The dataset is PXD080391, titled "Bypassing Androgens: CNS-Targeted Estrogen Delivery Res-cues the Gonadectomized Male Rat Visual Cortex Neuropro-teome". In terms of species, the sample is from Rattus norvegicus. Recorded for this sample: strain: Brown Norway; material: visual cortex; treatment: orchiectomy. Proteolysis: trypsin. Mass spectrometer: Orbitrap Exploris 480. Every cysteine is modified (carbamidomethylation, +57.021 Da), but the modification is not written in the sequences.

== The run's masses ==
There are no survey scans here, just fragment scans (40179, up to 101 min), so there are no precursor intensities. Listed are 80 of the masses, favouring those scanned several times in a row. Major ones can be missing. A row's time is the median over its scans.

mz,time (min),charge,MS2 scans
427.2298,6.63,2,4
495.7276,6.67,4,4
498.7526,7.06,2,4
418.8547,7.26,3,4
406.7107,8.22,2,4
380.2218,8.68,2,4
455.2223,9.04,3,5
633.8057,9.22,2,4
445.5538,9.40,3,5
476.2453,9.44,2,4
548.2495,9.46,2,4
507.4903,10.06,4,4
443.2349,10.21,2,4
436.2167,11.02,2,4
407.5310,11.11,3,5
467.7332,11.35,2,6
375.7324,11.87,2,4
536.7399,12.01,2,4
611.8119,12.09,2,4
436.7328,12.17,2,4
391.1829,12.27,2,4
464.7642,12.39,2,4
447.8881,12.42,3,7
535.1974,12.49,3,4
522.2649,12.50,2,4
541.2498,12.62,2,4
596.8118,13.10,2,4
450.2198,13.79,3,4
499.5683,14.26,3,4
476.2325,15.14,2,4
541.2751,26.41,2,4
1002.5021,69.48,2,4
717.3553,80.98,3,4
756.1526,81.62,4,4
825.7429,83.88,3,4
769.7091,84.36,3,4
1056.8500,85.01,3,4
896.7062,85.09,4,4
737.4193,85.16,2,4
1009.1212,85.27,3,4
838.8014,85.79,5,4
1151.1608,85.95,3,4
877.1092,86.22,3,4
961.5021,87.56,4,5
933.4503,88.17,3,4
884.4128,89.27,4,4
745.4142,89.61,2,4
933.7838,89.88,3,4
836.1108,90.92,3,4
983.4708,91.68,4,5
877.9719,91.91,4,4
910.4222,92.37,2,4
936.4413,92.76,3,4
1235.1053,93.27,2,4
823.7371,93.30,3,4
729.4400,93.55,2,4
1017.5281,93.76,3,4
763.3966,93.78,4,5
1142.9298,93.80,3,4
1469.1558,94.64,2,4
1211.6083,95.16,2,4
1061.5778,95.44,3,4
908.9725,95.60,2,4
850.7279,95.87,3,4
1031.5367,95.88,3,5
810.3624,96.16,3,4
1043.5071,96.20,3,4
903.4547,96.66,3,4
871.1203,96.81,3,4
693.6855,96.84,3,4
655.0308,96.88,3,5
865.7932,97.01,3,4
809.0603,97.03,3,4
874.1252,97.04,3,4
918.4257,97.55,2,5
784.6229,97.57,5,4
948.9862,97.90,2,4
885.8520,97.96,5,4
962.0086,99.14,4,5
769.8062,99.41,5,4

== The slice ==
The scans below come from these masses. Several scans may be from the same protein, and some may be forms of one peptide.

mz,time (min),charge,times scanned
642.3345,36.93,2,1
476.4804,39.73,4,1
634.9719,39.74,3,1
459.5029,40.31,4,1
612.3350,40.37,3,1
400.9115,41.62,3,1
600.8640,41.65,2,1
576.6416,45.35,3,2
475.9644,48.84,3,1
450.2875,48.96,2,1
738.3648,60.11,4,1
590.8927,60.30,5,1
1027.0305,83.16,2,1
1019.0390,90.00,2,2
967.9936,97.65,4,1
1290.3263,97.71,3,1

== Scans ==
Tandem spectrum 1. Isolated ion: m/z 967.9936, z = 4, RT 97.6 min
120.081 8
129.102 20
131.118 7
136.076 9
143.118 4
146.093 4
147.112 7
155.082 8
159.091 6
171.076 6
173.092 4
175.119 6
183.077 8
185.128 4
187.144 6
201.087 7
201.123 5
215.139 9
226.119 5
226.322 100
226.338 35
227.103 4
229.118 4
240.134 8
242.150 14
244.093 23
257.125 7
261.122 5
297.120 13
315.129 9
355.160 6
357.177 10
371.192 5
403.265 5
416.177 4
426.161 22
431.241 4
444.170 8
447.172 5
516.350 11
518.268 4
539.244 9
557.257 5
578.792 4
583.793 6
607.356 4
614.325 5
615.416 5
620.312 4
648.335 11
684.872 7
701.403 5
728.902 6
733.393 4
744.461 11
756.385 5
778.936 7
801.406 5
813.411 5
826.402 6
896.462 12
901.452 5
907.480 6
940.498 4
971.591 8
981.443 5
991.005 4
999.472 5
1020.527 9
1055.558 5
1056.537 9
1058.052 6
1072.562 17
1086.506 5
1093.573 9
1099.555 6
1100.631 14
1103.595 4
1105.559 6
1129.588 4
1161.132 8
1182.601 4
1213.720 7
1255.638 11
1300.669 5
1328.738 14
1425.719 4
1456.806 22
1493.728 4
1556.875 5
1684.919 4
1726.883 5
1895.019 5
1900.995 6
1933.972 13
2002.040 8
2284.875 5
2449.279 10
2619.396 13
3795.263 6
Peptide call: EANELQQWINEKEAALTSEEVGADLEQVEVLQKK (almost certain)
Fragment annotation: 129.102 y(1)-H2O, 147.112 y(1), 159.091 immonium W, 173.092 a(2), 183.077 b(2)-H2O, 201.087 b(2), 244.093 internal-GAD, 297.120 b(3)-H2O, 315.129 b(3), 357.177 internal-NEL, 371.192 internal-ELQ, 403.265 y(3), 416.177 a(4), 426.161 b(4)-H2O, 444.170 b(4), 447.172 internal-TSEE, 516.350 y(4), 539.244 b(5)-H2O, 557.257 b(5), 607.356 y(10)^2+, 615.416 y(5), 728.902 y(13)^2+, 744.461 y(6), 907.480 y(16)^2+, 971.591 y(8), 981.443 b(8)-H2O, 999.472 b(8), 1058.052 y(19)^2+, 1093.573 y(20)^2+, 1100.631 y(9), 1213.720 y(10), 1328.738 y(11), 1456.806 y(13), 1684.919 y(15), 1900.995 y(17), 2002.040 y(18)

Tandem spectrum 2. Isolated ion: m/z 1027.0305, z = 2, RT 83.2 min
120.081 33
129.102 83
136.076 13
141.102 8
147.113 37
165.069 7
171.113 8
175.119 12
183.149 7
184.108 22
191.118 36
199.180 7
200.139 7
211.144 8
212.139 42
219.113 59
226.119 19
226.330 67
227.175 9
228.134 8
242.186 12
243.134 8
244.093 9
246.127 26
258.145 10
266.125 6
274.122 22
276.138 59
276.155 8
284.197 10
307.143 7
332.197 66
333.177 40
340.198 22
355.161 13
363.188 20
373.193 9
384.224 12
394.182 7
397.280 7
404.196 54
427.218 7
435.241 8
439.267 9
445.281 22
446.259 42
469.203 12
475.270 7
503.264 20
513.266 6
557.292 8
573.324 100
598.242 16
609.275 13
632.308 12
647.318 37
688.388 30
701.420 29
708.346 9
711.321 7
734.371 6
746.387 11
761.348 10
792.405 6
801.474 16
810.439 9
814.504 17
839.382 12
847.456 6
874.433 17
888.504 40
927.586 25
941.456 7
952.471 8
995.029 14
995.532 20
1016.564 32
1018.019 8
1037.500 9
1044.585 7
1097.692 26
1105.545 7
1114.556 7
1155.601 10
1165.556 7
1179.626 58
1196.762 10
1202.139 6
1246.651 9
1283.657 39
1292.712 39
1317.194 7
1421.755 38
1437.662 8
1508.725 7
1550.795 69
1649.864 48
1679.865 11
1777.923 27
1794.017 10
Peptide call: M[Oxidation]KQVEELYQSLLELGEK (almost certain)
Fragment annotation: 129.102 y(1)-H2O, 136.076 immonium Y, 147.113 y(1), 212.139 b(2)-CH4SO, 258.145 y(2)-H2O, 276.138 b(2), 276.155 y(2), 333.177 y(3), 340.198 b(3)-CH4SO, 404.196 b(3), 439.267 b(4)-CH4SO, 446.259 y(4), 475.270 a(4), 503.264 b(4), 557.292 y(5)-H2O, 632.308 b(5), 688.388 y(6), 761.348 b(6), 801.474 y(7), 810.439 b(7)-CH4SO, 874.433 b(7), 888.504 y(8), 995.029 p-CH4SO^2+, 995.532 p-CH4SO^2+ isotope, 1016.564 y(9), 1018.019 p-H2O^2+, 1037.500 b(8), 1165.556 b(9), 1179.626 y(10), 1292.712 y(11), 1421.755 y(12), 1550.795 y(13), 1649.864 y(14)
Looks chimeric with: AFLLMVSQHQQPQENEVAVLLKPISEK [z=3] - 219.113 b(2), 332.197 b(3), 363.188 y(3), 445.281 b(4), 573.324 y(5), 701.420 y(6), 814.504 y(7), 927.586 y(8), 1097.692 y(10), 1155.601 b(10), 1196.762 y(11), 1283.657 b(11)

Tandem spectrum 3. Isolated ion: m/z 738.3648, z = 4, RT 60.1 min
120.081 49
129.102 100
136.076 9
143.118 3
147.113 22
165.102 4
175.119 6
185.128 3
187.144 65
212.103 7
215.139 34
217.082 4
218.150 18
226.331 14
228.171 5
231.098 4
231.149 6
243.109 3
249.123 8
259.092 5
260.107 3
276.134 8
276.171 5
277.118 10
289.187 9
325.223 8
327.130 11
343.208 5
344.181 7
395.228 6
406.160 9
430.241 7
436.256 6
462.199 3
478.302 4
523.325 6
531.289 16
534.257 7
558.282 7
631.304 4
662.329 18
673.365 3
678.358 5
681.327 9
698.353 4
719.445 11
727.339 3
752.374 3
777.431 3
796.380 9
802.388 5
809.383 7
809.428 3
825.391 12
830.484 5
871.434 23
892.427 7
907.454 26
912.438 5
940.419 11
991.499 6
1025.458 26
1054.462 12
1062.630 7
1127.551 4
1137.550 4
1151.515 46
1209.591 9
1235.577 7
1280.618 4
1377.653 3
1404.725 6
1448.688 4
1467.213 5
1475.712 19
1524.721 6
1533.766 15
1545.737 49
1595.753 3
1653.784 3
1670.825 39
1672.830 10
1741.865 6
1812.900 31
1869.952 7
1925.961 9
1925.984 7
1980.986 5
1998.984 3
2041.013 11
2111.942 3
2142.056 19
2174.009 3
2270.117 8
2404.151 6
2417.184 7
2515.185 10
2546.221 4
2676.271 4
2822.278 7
Peptide call: KFEEFQTDLAAHEERVNEVNQFAAK (almost certain)
Fragment annotation: 120.081 immonium F, 129.102 y(1)-H2O, 147.113 y(1), 218.150 y(2), 276.171 b(2), 289.187 y(3), 406.160 internal-FEE, 436.256 y(4), 534.257 b(4), 678.358 y(6), 681.327 b(5), 777.431 y(7), 796.380 b(20)^3+, 809.383 b(6), 871.434 y(15)^2+, 892.427 y(23)^3+, 1025.458 b(8), 1280.618 b(11), 1404.725 y(12), 1475.712 p^2+, 1533.766 y(13), 1653.784 y(14)-NH3, 1670.825 y(14), 1741.865 y(15), 1812.900 y(16), 1925.984 y(17), 2041.013 y(18), 2142.056 y(19), 2174.009 b(18), 2270.117 y(20), 2417.184 y(21), 2515.185 b(21), 2546.221 y(22)
Looks chimeric with: TLEPVKPPTVPNDYMTSPAR [z=3] - 175.119 y(1), 215.139 b(2), 343.208 y(3), 344.181 b(3), 430.241 y(4), 531.289 y(5), 662.329 y(6), 825.391 y(7), 940.419 y(8), 1054.462 y(9), 1151.515 y(10), 1448.688 y(13), 1545.737 y(14), 1869.952 y(17), 1998.984 y(18)

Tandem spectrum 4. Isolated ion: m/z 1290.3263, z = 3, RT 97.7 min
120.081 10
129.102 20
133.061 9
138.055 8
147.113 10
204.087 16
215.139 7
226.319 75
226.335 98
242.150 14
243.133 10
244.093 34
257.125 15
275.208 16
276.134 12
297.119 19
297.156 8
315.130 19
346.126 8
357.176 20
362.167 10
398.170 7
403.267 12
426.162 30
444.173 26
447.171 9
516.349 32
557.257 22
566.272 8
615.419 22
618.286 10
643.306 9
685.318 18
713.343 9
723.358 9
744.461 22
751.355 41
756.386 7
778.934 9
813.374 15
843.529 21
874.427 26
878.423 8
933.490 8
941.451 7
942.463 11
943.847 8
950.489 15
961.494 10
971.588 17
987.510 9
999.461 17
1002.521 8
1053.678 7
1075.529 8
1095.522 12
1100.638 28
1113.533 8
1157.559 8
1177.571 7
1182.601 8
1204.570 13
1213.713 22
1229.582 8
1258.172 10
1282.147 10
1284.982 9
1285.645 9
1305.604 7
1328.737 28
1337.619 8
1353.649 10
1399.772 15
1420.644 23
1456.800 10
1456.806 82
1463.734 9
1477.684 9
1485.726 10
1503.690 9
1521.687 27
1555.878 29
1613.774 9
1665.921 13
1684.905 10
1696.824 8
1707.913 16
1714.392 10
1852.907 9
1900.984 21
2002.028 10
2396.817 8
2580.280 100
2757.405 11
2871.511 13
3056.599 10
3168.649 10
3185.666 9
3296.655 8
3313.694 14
Same neutral mass as scan 1, at another charge and at about the same time. Shared peaks include that scan's y(8), y(9), y(10), y(11), y(13), y(15), y(17) and y(18).
Peptide call: EANELQQWINEKEAALTSEEVGADLEQVEVLQKK (highly likely)
Fragment annotation: 129.102 y(1)-H2O, 147.113 y(1), 244.093 internal-GAD, 275.208 y(2), 297.119 b(3)-H2O, 315.130 b(3), 346.126 internal-SEE, 357.176 internal-NEL, 403.267 y(3), 426.162 b(4)-H2O, 444.173 b(4), 447.171 internal-TSEE, 516.349 y(4), 557.257 b(5), 615.419 y(5), 685.318 b(6), 744.461 y(6), 813.374 b(7), 843.529 y(7), 971.588 y(8), 999.461 b(8), 1095.522 b(9)-NH3, 1100.638 y(9), 1157.559 b(20)^2+, 1213.713 y(10), 1328.737 y(11), 1337.619 b(11)-H2O, 1399.772 y(12), 1456.800 y(13), 1555.878 y(14), 1684.905 y(15), 1852.907 b(33)-H2O^2+, 1900.984 y(17), 2002.028 y(18), 2757.405 y(25), 3056.599 y(27)

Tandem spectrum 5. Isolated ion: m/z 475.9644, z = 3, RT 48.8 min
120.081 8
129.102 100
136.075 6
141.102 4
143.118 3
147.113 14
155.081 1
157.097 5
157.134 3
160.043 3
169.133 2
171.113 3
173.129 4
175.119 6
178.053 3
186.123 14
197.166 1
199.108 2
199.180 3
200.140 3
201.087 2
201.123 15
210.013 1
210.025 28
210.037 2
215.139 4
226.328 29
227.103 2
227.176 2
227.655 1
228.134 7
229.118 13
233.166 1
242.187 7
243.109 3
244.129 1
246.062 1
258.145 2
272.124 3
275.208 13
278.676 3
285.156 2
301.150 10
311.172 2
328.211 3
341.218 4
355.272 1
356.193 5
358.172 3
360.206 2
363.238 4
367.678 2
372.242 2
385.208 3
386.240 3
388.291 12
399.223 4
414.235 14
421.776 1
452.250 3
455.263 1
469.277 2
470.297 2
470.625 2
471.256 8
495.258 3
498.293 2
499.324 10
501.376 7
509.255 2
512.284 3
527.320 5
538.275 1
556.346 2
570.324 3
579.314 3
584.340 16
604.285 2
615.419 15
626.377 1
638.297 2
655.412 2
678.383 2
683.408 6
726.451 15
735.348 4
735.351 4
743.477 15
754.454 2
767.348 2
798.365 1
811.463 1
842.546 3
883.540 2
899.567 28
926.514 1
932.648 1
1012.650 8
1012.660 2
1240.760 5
Peptide call: GKDLIGVQNLLKK (almost certain)
Fragment annotation: 129.102 y(1)-H2O, 147.113 y(1), 186.123 b(2), 199.108 b(4)-NH3^2+, 275.208 y(2), 285.156 internal-GVQ, 301.150 b(3), 341.218 internal-NLL, 355.272 internal-LLK, 356.193 internal-QNL, 372.242 y(6)^2+, 386.240 a(4), 388.291 y(3), 399.223 internal-DLIG, 414.235 b(4), 421.776 y(7)^2+, 455.263 internal-VQNL, 469.277 internal-QNLL, 470.297 internal-KDLI, 499.324 a(5), 501.376 y(4), 527.320 b(5), 556.346 a(6), 584.340 b(6), 615.419 y(5), 655.412 a(7), 683.408 b(7), 726.451 y(6)-NH3, 743.477 y(6), 811.463 b(8), 842.546 y(7), 899.567 y(8), 1012.650 y(9), 1240.760 y(11)

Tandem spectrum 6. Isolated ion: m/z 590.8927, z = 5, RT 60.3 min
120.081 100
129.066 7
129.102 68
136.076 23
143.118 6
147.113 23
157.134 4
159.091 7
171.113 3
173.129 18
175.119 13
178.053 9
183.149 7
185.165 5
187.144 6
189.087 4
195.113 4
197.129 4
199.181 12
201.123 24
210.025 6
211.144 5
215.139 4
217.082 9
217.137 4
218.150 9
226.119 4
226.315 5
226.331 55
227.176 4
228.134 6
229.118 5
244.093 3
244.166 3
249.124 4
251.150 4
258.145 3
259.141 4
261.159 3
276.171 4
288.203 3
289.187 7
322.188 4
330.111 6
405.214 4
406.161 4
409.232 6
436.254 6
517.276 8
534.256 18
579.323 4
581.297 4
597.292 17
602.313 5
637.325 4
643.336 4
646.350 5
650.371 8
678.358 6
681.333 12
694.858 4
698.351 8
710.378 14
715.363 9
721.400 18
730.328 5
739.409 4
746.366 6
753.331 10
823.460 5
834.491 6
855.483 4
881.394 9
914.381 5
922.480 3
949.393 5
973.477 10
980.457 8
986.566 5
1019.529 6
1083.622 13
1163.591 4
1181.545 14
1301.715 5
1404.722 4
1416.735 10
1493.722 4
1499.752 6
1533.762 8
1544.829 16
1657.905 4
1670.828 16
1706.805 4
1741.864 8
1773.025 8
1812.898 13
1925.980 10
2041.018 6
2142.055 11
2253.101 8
Same neutral mass as scan 3, at another charge and at about the same time. Shared peaks include that scan's y(12), y(13), y(14), y(15), y(16), y(17), y(18) and y(19).
Peptide call: KFEEFQTDLAAHEERVNEVNQFAAK (almost certain)
Fragment annotation: 120.081 immonium F, 129.102 y(1)-H2O, 147.113 y(1), 201.123 y(2)-NH3, 218.150 y(2), 259.141 b(2)-NH3, 276.171 b(2), 289.187 y(3), 405.214 b(3), 406.161 internal-FEE, 436.254 y(4), 534.256 b(4), 581.297 y(15)^3+, 678.358 y(6), 1404.722 y(12), 1533.762 y(13), 1670.828 y(14), 1741.864 y(15), 1812.898 y(16), 1925.980 y(17), 2041.018 y(18), 2142.055 y(19), 2253.101 y(20)-NH3

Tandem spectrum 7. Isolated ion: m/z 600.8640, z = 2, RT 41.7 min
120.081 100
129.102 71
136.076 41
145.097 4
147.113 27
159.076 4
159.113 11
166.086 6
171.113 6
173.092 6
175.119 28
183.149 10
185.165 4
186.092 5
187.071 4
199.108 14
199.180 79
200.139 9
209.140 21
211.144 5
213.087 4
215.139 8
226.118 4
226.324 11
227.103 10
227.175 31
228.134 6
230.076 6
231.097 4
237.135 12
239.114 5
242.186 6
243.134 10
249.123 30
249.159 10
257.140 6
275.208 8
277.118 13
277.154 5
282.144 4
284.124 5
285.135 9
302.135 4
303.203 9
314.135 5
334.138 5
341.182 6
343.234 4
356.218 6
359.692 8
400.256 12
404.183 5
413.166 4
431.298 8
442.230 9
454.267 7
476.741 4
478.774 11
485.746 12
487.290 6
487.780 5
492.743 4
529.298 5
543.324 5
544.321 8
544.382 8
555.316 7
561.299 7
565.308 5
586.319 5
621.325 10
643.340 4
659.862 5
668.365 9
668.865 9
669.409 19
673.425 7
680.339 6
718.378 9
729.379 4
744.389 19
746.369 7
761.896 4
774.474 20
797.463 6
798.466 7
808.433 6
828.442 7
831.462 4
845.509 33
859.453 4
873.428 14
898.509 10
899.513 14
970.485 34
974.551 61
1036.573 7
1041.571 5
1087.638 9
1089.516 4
Peptide call: LLEATELKGVK (almost certain)
Fragment annotation: 129.102 y(1)-H2O, 147.113 y(1), 199.180 a(2), 227.175 b(2), 284.124 internal-EAT-H2O, 302.135 internal-EAT, 303.203 y(3), 356.218 b(3), 431.298 y(4), 478.774 y(9)-H2O^2+, 487.780 y(9)^2+, 544.321 y(10)^2+, 544.382 y(5), 673.425 y(6), 774.474 y(7), 845.509 y(8), 974.551 y(9), 1087.638 y(10)
Looks chimeric with: FEGEPTTHTQPGVQLR [z=3] - 175.119 y(1), 277.118 b(2), 334.138 b(3), 669.409 y(6), 797.463 y(7), 898.509 y(8)

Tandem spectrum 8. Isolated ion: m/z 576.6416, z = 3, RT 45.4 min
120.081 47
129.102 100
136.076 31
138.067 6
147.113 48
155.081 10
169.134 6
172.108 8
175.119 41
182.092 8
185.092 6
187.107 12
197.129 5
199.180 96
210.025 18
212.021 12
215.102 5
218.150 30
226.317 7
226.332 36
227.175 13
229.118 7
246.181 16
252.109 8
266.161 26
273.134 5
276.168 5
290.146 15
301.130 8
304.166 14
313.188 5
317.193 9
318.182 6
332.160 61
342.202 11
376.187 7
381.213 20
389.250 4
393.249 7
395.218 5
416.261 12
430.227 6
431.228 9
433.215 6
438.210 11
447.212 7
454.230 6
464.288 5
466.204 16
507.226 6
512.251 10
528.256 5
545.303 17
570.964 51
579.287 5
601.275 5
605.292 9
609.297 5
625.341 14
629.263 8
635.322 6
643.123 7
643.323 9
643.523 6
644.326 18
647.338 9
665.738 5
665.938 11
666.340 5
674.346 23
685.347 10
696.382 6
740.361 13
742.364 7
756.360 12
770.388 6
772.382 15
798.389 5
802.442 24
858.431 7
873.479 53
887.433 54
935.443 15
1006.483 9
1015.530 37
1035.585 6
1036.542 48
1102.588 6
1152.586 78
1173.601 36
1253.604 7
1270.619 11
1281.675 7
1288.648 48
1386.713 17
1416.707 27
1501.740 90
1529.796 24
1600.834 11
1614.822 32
Peptide call: LIDVNHYAKEEVAAR (almost certain)
Fragment annotation: 136.076 immonium Y, 175.119 y(1), 199.180 a(2), 227.175 b(2), 317.193 y(3), 342.202 b(3), 416.261 y(4), 466.204 internal-DVNH, 545.303 y(5), 570.964 p-NH3^3+, 635.322 y(11)-H2O^2+, 644.326 y(11)^2+, 674.346 y(6), 685.347 y(12)-NH3^2+, 742.364 y(13)-H2O^2+, 802.442 y(7), 873.479 y(8), 1036.542 y(9), 1173.601 y(10), 1270.619 y(11)-NH3, 1386.713 y(12), 1501.740 y(13), 1614.822 y(14)
Looks chimeric with: QALQGEREGLEETLR [z=3] - 313.188 b(3), 389.250 y(3), 647.338 y(5), 1102.588 y(9), 1288.648 y(11), 1416.707 y(12), 1529.796 y(13), 1600.834 y(14)

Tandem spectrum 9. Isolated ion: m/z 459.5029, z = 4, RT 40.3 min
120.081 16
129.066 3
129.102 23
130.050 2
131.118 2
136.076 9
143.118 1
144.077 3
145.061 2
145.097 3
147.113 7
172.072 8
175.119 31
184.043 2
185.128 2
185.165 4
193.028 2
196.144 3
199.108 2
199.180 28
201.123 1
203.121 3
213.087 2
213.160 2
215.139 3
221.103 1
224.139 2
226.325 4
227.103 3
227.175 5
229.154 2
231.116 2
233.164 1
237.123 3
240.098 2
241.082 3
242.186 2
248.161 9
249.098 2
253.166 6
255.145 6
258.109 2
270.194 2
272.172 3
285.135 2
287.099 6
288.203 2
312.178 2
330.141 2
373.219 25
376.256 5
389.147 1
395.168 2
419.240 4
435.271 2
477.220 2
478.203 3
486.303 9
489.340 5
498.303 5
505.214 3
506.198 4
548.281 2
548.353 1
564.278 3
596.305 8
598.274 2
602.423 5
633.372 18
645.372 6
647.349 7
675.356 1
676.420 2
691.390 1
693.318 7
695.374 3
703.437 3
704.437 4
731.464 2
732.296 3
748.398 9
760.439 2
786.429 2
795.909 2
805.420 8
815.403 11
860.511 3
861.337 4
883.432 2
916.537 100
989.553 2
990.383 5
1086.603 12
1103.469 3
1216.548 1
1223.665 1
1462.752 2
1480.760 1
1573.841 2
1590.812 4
Peptide call: LIQEQHPEEELIKTK (almost certain)
Fragment annotation: 129.102 y(1)-H2O, 147.113 y(1), 199.180 a(2), 227.175 b(2), 248.161 y(2), 376.256 y(3), 489.340 y(4), 602.423 y(5), 731.464 y(6), 795.909 y(13)-H2O^2+, 860.511 y(7), 989.553 y(8), 1086.603 y(9), 1216.548 b(10)-NH3, 1223.665 y(10), 1462.752 y(12)-H2O, 1480.760 y(12), 1590.812 y(13)-H2O
Looks chimeric with: LRVEFPR [z=2] - 175.119 y(1), 270.194 b(2), 272.172 y(2), 419.240 y(3), 498.303 b(4), 548.281 y(4), 645.372 b(5), 647.349 y(5)

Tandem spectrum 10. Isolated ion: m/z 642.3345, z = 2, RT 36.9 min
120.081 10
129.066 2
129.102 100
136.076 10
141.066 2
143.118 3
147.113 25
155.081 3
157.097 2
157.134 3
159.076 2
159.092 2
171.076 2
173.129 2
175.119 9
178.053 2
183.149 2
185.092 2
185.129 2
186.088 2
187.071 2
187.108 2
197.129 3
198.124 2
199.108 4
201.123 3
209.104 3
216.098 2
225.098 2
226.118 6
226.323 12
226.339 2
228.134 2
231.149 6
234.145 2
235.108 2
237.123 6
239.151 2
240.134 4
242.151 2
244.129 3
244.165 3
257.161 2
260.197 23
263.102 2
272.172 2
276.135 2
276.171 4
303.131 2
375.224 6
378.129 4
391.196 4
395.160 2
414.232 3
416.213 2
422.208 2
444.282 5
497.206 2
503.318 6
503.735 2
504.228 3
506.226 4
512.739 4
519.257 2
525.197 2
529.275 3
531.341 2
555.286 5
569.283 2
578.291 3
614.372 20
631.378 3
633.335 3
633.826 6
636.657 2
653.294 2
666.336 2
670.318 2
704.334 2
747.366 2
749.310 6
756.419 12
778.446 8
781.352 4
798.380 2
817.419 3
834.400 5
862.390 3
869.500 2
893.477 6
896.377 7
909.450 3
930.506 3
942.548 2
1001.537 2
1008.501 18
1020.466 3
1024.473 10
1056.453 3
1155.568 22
Peptide call: KFDDFQKDLK (almost certain)
Fragment annotation: 120.081 immonium F, 129.102 y(1)-H2O, 147.113 y(1), 260.197 y(2), 276.171 b(2), 375.224 y(3), 378.129 internal-FDD, 391.196 b(3), 503.318 y(4), 503.735 b(8)-H2O^2+, 504.228 b(8)-NH3^2+, 506.226 b(4), 512.739 b(8)^2+, 519.257 internal-DFQK, 525.197 internal-FDDF, 569.283 b(9)^2+, 578.291 y(9)^2+, 631.378 y(5), 633.335 p-H2O^2+, 633.826 p-NH3^2+, 653.294 b(5), 778.446 y(6), 781.352 b(6), 893.477 y(7), 909.450 b(7), 1008.501 y(8), 1024.473 b(8), 1155.568 y(9)

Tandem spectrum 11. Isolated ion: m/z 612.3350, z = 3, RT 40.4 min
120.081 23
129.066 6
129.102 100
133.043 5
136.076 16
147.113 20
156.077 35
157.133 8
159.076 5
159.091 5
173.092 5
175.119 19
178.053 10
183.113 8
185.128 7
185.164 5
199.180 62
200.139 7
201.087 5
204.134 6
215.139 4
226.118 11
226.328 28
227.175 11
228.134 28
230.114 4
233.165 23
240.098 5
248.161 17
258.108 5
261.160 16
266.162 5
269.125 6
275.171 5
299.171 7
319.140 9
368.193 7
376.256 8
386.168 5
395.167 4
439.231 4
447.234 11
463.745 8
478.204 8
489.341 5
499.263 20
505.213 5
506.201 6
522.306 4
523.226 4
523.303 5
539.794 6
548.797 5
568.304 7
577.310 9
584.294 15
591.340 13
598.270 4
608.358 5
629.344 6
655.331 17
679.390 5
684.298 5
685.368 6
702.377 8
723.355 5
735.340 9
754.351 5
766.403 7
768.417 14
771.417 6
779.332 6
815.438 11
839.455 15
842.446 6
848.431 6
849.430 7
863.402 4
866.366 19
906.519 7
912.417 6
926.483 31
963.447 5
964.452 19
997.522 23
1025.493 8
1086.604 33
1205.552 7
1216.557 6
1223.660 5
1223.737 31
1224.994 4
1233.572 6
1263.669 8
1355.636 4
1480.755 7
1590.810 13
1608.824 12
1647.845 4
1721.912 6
Same neutral mass as scan 9, in a different charge state and at about the same time. The peaks in common include that scan's b(2), y(1), y(2), y(3), y(4), y(9), y(10) and y(12).
Peptide call: LIQEQHPEEELIKTK (almost certain)
Fragment annotation: 129.102 y(1)-H2O, 147.113 y(1), 199.180 a(2), 227.175 b(2), 248.161 y(2), 376.256 y(3), 489.341 y(4), 1086.604 y(9), 1216.557 b(10)-NH3, 1223.660 y(10), 1233.572 b(10), 1480.755 y(12), 1590.810 y(13)-H2O, 1608.824 y(13), 1721.912 y(14)

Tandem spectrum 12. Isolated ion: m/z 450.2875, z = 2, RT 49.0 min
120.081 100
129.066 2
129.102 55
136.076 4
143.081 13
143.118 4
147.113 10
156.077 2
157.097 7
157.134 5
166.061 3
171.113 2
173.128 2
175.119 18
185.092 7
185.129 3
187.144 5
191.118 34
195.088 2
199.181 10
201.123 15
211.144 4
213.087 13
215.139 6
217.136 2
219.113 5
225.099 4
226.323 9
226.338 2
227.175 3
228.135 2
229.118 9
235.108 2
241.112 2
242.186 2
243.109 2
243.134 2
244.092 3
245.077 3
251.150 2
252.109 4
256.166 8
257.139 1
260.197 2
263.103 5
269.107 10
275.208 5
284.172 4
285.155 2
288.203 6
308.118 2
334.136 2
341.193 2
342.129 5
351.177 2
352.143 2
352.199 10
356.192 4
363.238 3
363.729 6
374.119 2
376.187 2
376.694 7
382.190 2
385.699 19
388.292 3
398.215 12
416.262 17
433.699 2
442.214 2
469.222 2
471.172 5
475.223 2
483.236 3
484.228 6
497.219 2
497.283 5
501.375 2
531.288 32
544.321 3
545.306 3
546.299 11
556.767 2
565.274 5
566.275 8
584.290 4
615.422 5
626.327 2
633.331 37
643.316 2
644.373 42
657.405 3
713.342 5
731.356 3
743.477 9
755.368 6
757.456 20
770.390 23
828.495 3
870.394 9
Relative to scan 5, the neutral mass is about 526.31 Da lighter. Recurring here: scan 5's y(1), y(2), y(3), y(4), y(5) and y(6). Moved by the same mass: scan 5's b(7) to 157.097 (b(2) here), b(8) to 285.155 (b(3) here).
Peptide call: GVQNLLKK (more likely than not)
Fragment annotation: 129.102 a(2), 147.113 y(1), 157.097 b(2), 275.208 y(2), 285.155 b(3), 363.729 y(6)-NH3^2+, 388.292 y(3), 501.375 y(4), 615.422 y(5), 743.477 y(6)

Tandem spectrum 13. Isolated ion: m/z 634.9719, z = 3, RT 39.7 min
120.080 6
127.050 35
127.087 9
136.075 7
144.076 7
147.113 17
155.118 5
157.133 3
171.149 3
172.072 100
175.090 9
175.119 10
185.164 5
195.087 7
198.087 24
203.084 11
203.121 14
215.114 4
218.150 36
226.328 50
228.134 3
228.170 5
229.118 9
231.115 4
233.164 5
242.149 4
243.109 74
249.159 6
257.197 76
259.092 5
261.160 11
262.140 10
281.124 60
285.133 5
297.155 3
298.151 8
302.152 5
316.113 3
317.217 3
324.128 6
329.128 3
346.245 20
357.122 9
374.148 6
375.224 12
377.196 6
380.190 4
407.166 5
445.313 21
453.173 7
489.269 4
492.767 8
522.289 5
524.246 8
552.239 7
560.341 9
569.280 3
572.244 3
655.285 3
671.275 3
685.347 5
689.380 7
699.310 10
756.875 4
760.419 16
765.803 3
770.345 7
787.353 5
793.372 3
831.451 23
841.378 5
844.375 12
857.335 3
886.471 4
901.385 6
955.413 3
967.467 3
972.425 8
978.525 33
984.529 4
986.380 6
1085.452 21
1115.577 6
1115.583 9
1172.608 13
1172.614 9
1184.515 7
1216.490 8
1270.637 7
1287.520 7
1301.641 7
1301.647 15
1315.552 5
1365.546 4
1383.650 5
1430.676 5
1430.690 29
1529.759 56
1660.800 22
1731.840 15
Peptide call: GNAMVEEGHFAAEDVKAK (almost certain)
Fragment annotation: 120.080 immonium F, 144.076 a(2), 147.113 y(1), 172.072 b(2), 175.090 internal-AM-CO, 195.087 internal-GH, 203.084 internal-AM, 203.121 internal-MV-CO, 215.114 a(3), 218.150 y(2), 228.170 internal-VK, 229.118 internal-VE, 231.115 internal-MV, 243.109 b(3), 259.092 internal-EE, 285.133 internal-HF, 302.152 internal-AMV, 316.113 internal-EEG, 324.128 internal-EGH, 346.245 y(3), 357.122 b(4)-NH3, 374.148 b(4), 445.313 y(4), 453.173 internal-EEGH, 560.341 y(5), 572.244 b(11)^2+, 689.380 y(6), 756.875 y(14)-NH3^2+, 760.419 y(7), 831.451 y(8), 978.525 y(9), 1115.583 y(10), 1172.608 y(11), 1301.647 y(12), 1430.690 y(13), 1529.759 y(14), 1660.800 y(15), 1731.840 y(16)

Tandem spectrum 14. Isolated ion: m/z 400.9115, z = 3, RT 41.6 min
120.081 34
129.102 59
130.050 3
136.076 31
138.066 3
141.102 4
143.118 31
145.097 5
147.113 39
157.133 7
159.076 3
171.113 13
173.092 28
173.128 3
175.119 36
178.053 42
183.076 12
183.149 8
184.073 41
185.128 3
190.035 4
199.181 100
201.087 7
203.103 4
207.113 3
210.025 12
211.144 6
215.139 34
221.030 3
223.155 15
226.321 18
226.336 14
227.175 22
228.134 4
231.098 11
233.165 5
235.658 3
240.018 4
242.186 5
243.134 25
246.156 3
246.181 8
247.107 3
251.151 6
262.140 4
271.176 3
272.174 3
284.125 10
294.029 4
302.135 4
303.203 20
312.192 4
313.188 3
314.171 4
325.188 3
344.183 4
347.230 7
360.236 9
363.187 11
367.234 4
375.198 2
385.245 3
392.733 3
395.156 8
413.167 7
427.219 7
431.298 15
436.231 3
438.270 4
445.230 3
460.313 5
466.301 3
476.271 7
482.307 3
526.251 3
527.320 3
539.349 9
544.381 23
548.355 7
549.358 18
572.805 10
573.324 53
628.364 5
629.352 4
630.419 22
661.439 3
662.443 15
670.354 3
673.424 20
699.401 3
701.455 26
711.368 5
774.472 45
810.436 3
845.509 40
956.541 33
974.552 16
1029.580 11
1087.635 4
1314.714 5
Same neutral mass as scan 7, at another charge and at about the same time. Recurring here: that scan's y(3), y(4), y(5), y(6), y(7), y(8), y(9) and y(10).
Peptide call: LLEATELKGVK (almost certain)
Fragment annotation: 129.102 y(1)-H2O, 147.113 y(1), 199.181 a(2), 227.175 b(2), 246.181 y(2), 284.125 internal-EAT-H2O, 302.135 internal-EAT, 303.203 y(3), 314.171 internal-LEA, 344.183 internal-TEL, 431.298 y(4), 544.381 y(5), 673.424 y(6), 774.472 y(7), 845.509 y(8), 956.541 y(9)-H2O, 974.552 y(9), 1087.635 y(10)
Looks chimeric with: VAGILTVK [z=2] - 171.113 b(2), 228.134 b(3), 347.230 y(3), 460.313 y(4), 630.419 y(6), 701.455 y(7)

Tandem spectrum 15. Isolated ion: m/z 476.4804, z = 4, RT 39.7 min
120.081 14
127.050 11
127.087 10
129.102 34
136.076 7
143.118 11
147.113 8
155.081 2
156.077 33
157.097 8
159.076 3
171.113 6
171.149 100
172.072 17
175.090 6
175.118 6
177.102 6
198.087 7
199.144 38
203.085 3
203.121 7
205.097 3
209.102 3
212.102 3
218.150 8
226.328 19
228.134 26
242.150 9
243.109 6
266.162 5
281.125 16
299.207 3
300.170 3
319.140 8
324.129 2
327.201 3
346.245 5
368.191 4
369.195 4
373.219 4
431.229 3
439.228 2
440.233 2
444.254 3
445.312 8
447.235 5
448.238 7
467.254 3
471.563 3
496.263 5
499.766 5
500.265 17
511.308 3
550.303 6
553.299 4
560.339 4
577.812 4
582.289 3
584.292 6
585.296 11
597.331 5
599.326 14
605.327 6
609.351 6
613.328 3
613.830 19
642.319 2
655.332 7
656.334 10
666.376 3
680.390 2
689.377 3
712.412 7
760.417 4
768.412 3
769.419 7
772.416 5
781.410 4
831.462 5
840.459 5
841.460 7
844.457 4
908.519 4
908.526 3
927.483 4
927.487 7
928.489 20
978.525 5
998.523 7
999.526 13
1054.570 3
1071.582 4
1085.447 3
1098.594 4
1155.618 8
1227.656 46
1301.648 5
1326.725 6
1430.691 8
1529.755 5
The same neutral mass as scan 13, at another charge and at about the same time. Shared peaks include scan 13's y(5), y(6), y(7), y(8), y(9), y(12), y(13) and y(14).
Peptide call: GNAMVEEGHFAAEDVKAK (highly likely)
Fragment annotation: 120.081 immonium F, 129.102 y(1)-H2O, 147.113 y(1), 172.072 b(2), 218.150 y(2), 243.109 b(3), 346.245 y(3), 445.312 y(4), 560.339 y(5), 642.319 y(12)-H2O^2+, 689.377 y(6), 760.417 y(7), 831.462 y(8), 978.525 y(9), 1301.648 y(12), 1430.691 y(13), 1529.755 y(14)
Looks chimeric with: VVAGVASALAHKYH [z=3] - 156.077 y(1), 199.144 b(2), 319.140 y(2), 327.201 b(4), 447.235 y(3), 584.292 y(4), 655.332 y(5), 768.412 y(6)

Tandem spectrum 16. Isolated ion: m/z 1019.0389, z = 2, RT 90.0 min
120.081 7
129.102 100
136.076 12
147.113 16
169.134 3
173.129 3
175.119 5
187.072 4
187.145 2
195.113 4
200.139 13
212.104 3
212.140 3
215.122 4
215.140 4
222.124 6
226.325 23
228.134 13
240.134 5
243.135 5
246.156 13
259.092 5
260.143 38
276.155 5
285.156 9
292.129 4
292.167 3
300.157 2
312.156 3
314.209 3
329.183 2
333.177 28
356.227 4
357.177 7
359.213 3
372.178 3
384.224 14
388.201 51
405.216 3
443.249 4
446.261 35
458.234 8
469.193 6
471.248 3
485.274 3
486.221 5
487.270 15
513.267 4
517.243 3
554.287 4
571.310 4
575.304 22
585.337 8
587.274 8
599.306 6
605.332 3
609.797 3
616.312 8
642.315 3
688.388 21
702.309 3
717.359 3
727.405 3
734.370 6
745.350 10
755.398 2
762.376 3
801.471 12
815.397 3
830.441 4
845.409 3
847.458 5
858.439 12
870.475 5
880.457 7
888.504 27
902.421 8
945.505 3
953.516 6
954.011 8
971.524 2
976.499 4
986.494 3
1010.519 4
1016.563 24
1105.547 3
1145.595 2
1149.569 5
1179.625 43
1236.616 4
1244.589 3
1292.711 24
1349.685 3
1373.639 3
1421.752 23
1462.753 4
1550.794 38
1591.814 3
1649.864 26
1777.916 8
Against scan 2, this peptide measures about 15.98 Da lighter. The peaks in common include that scan's y(7), y(8), y(9), y(10), y(11), y(12), y(13) and y(14). Moved by the same mass: that scan's b(4) to 487.270, b(5) to 616.312, b(6) to 745.350, b(7) to 858.439, b(9) to 1149.569.
Peptide call: MKQVEELYQSLLELGEK (highly likely)
Fragment annotation: 129.102 y(1)-H2O, 136.076 immonium Y, 147.113 y(1), 187.072 internal-GE, 200.139 internal-QV-CO, 215.140 internal-EL-CO, 228.134 internal-QV, 243.135 internal-EL, 259.092 internal-EE, 260.143 b(2), 276.155 y(2), 292.129 internal-YQ, 300.157 internal-ELG, 314.209 internal-SLL, 329.183 internal-QSL, 333.177 y(3), 356.227 internal-KQV, 357.177 internal-QVE, 372.178 internal-EEL, 388.201 b(3), 405.216 internal-LYQ, 443.249 internal-SLLE, 446.261 y(4), 471.248 internal-VEEL, 485.274 internal-KQVE, 486.221 internal-QVEE, 487.270 b(4), 575.304 y(5), 609.797 b(10)-H2O^2+, 616.312 b(5), 688.388 y(6), 717.359 a(6), 745.350 b(6), 801.471 y(7), 830.441 a(7), 858.439 b(7), 880.457 y(15)-H2O^2+, 888.504 y(8), 953.516 y(16)^2+, 954.011 y(16)^2+ isotope, 1010.519 p-NH3^2+, 1016.563 y(9), 1149.569 b(9), 1179.625 y(10), 1292.711 y(11), 1349.685 b(11), 1421.752 y(12), 1462.753 b(12), 1550.794 y(13), 1591.814 b(13), 1649.864 y(14), 1777.916 y(15)

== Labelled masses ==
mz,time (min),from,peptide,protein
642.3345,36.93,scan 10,KFDDFQKDLK,Sptan1
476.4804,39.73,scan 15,GNAMVEEGHFAAEDVKAK,Sptan1
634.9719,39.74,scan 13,GNAMVEEGHFAAEDVKAK,Sptan1
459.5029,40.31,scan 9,LIQEQHPEEELIKTK,Sptan1
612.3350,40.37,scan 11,LIQEQHPEEELIKTK,Sptan1
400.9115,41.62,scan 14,LLEATELKGVK,Sptan1
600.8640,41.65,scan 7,LLEATELKGVK,Sptan1
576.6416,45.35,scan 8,LIDVNHYAKEEVAAR,Sptan1
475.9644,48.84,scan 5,GKDLIGVQNLLKK,Sptan1
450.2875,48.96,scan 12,GVQNLLKK (uncertain),"Sptan1, if the peptide is right"
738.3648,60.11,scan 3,KFEEFQTDLAAHEERVNEVNQFAAK,Sptan1
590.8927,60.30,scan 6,KFEEFQTDLAAHEERVNEVNQFAAK,Sptan1
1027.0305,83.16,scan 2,M[Oxidation]KQVEELYQSLLELGEK,Sptan1
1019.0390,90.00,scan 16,MKQVEELYQSLLELGEK,Sptan1
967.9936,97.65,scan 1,EANELQQWINEKEAALTSEEVGADLEQVEVLQKK,Sptan1
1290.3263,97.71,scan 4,EANELQQWINEKEAALTSEEVGADLEQVEVLQKK,Sptan1

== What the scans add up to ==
- Scans 1, 2, 3, 4, 5, 6, 7, 8, 9, 10, 11, 13, 14, 15 and 16: 9 peptides of Spectrin alpha chain, non-erythrocytic 1 (Sptan1, P16086). These scans cover residues 190-229, 638-652, 663-673, 813-825, 847-864, 1066-1082 and 1099-1141 of its 2472 residues. Scan 12 may belong here too.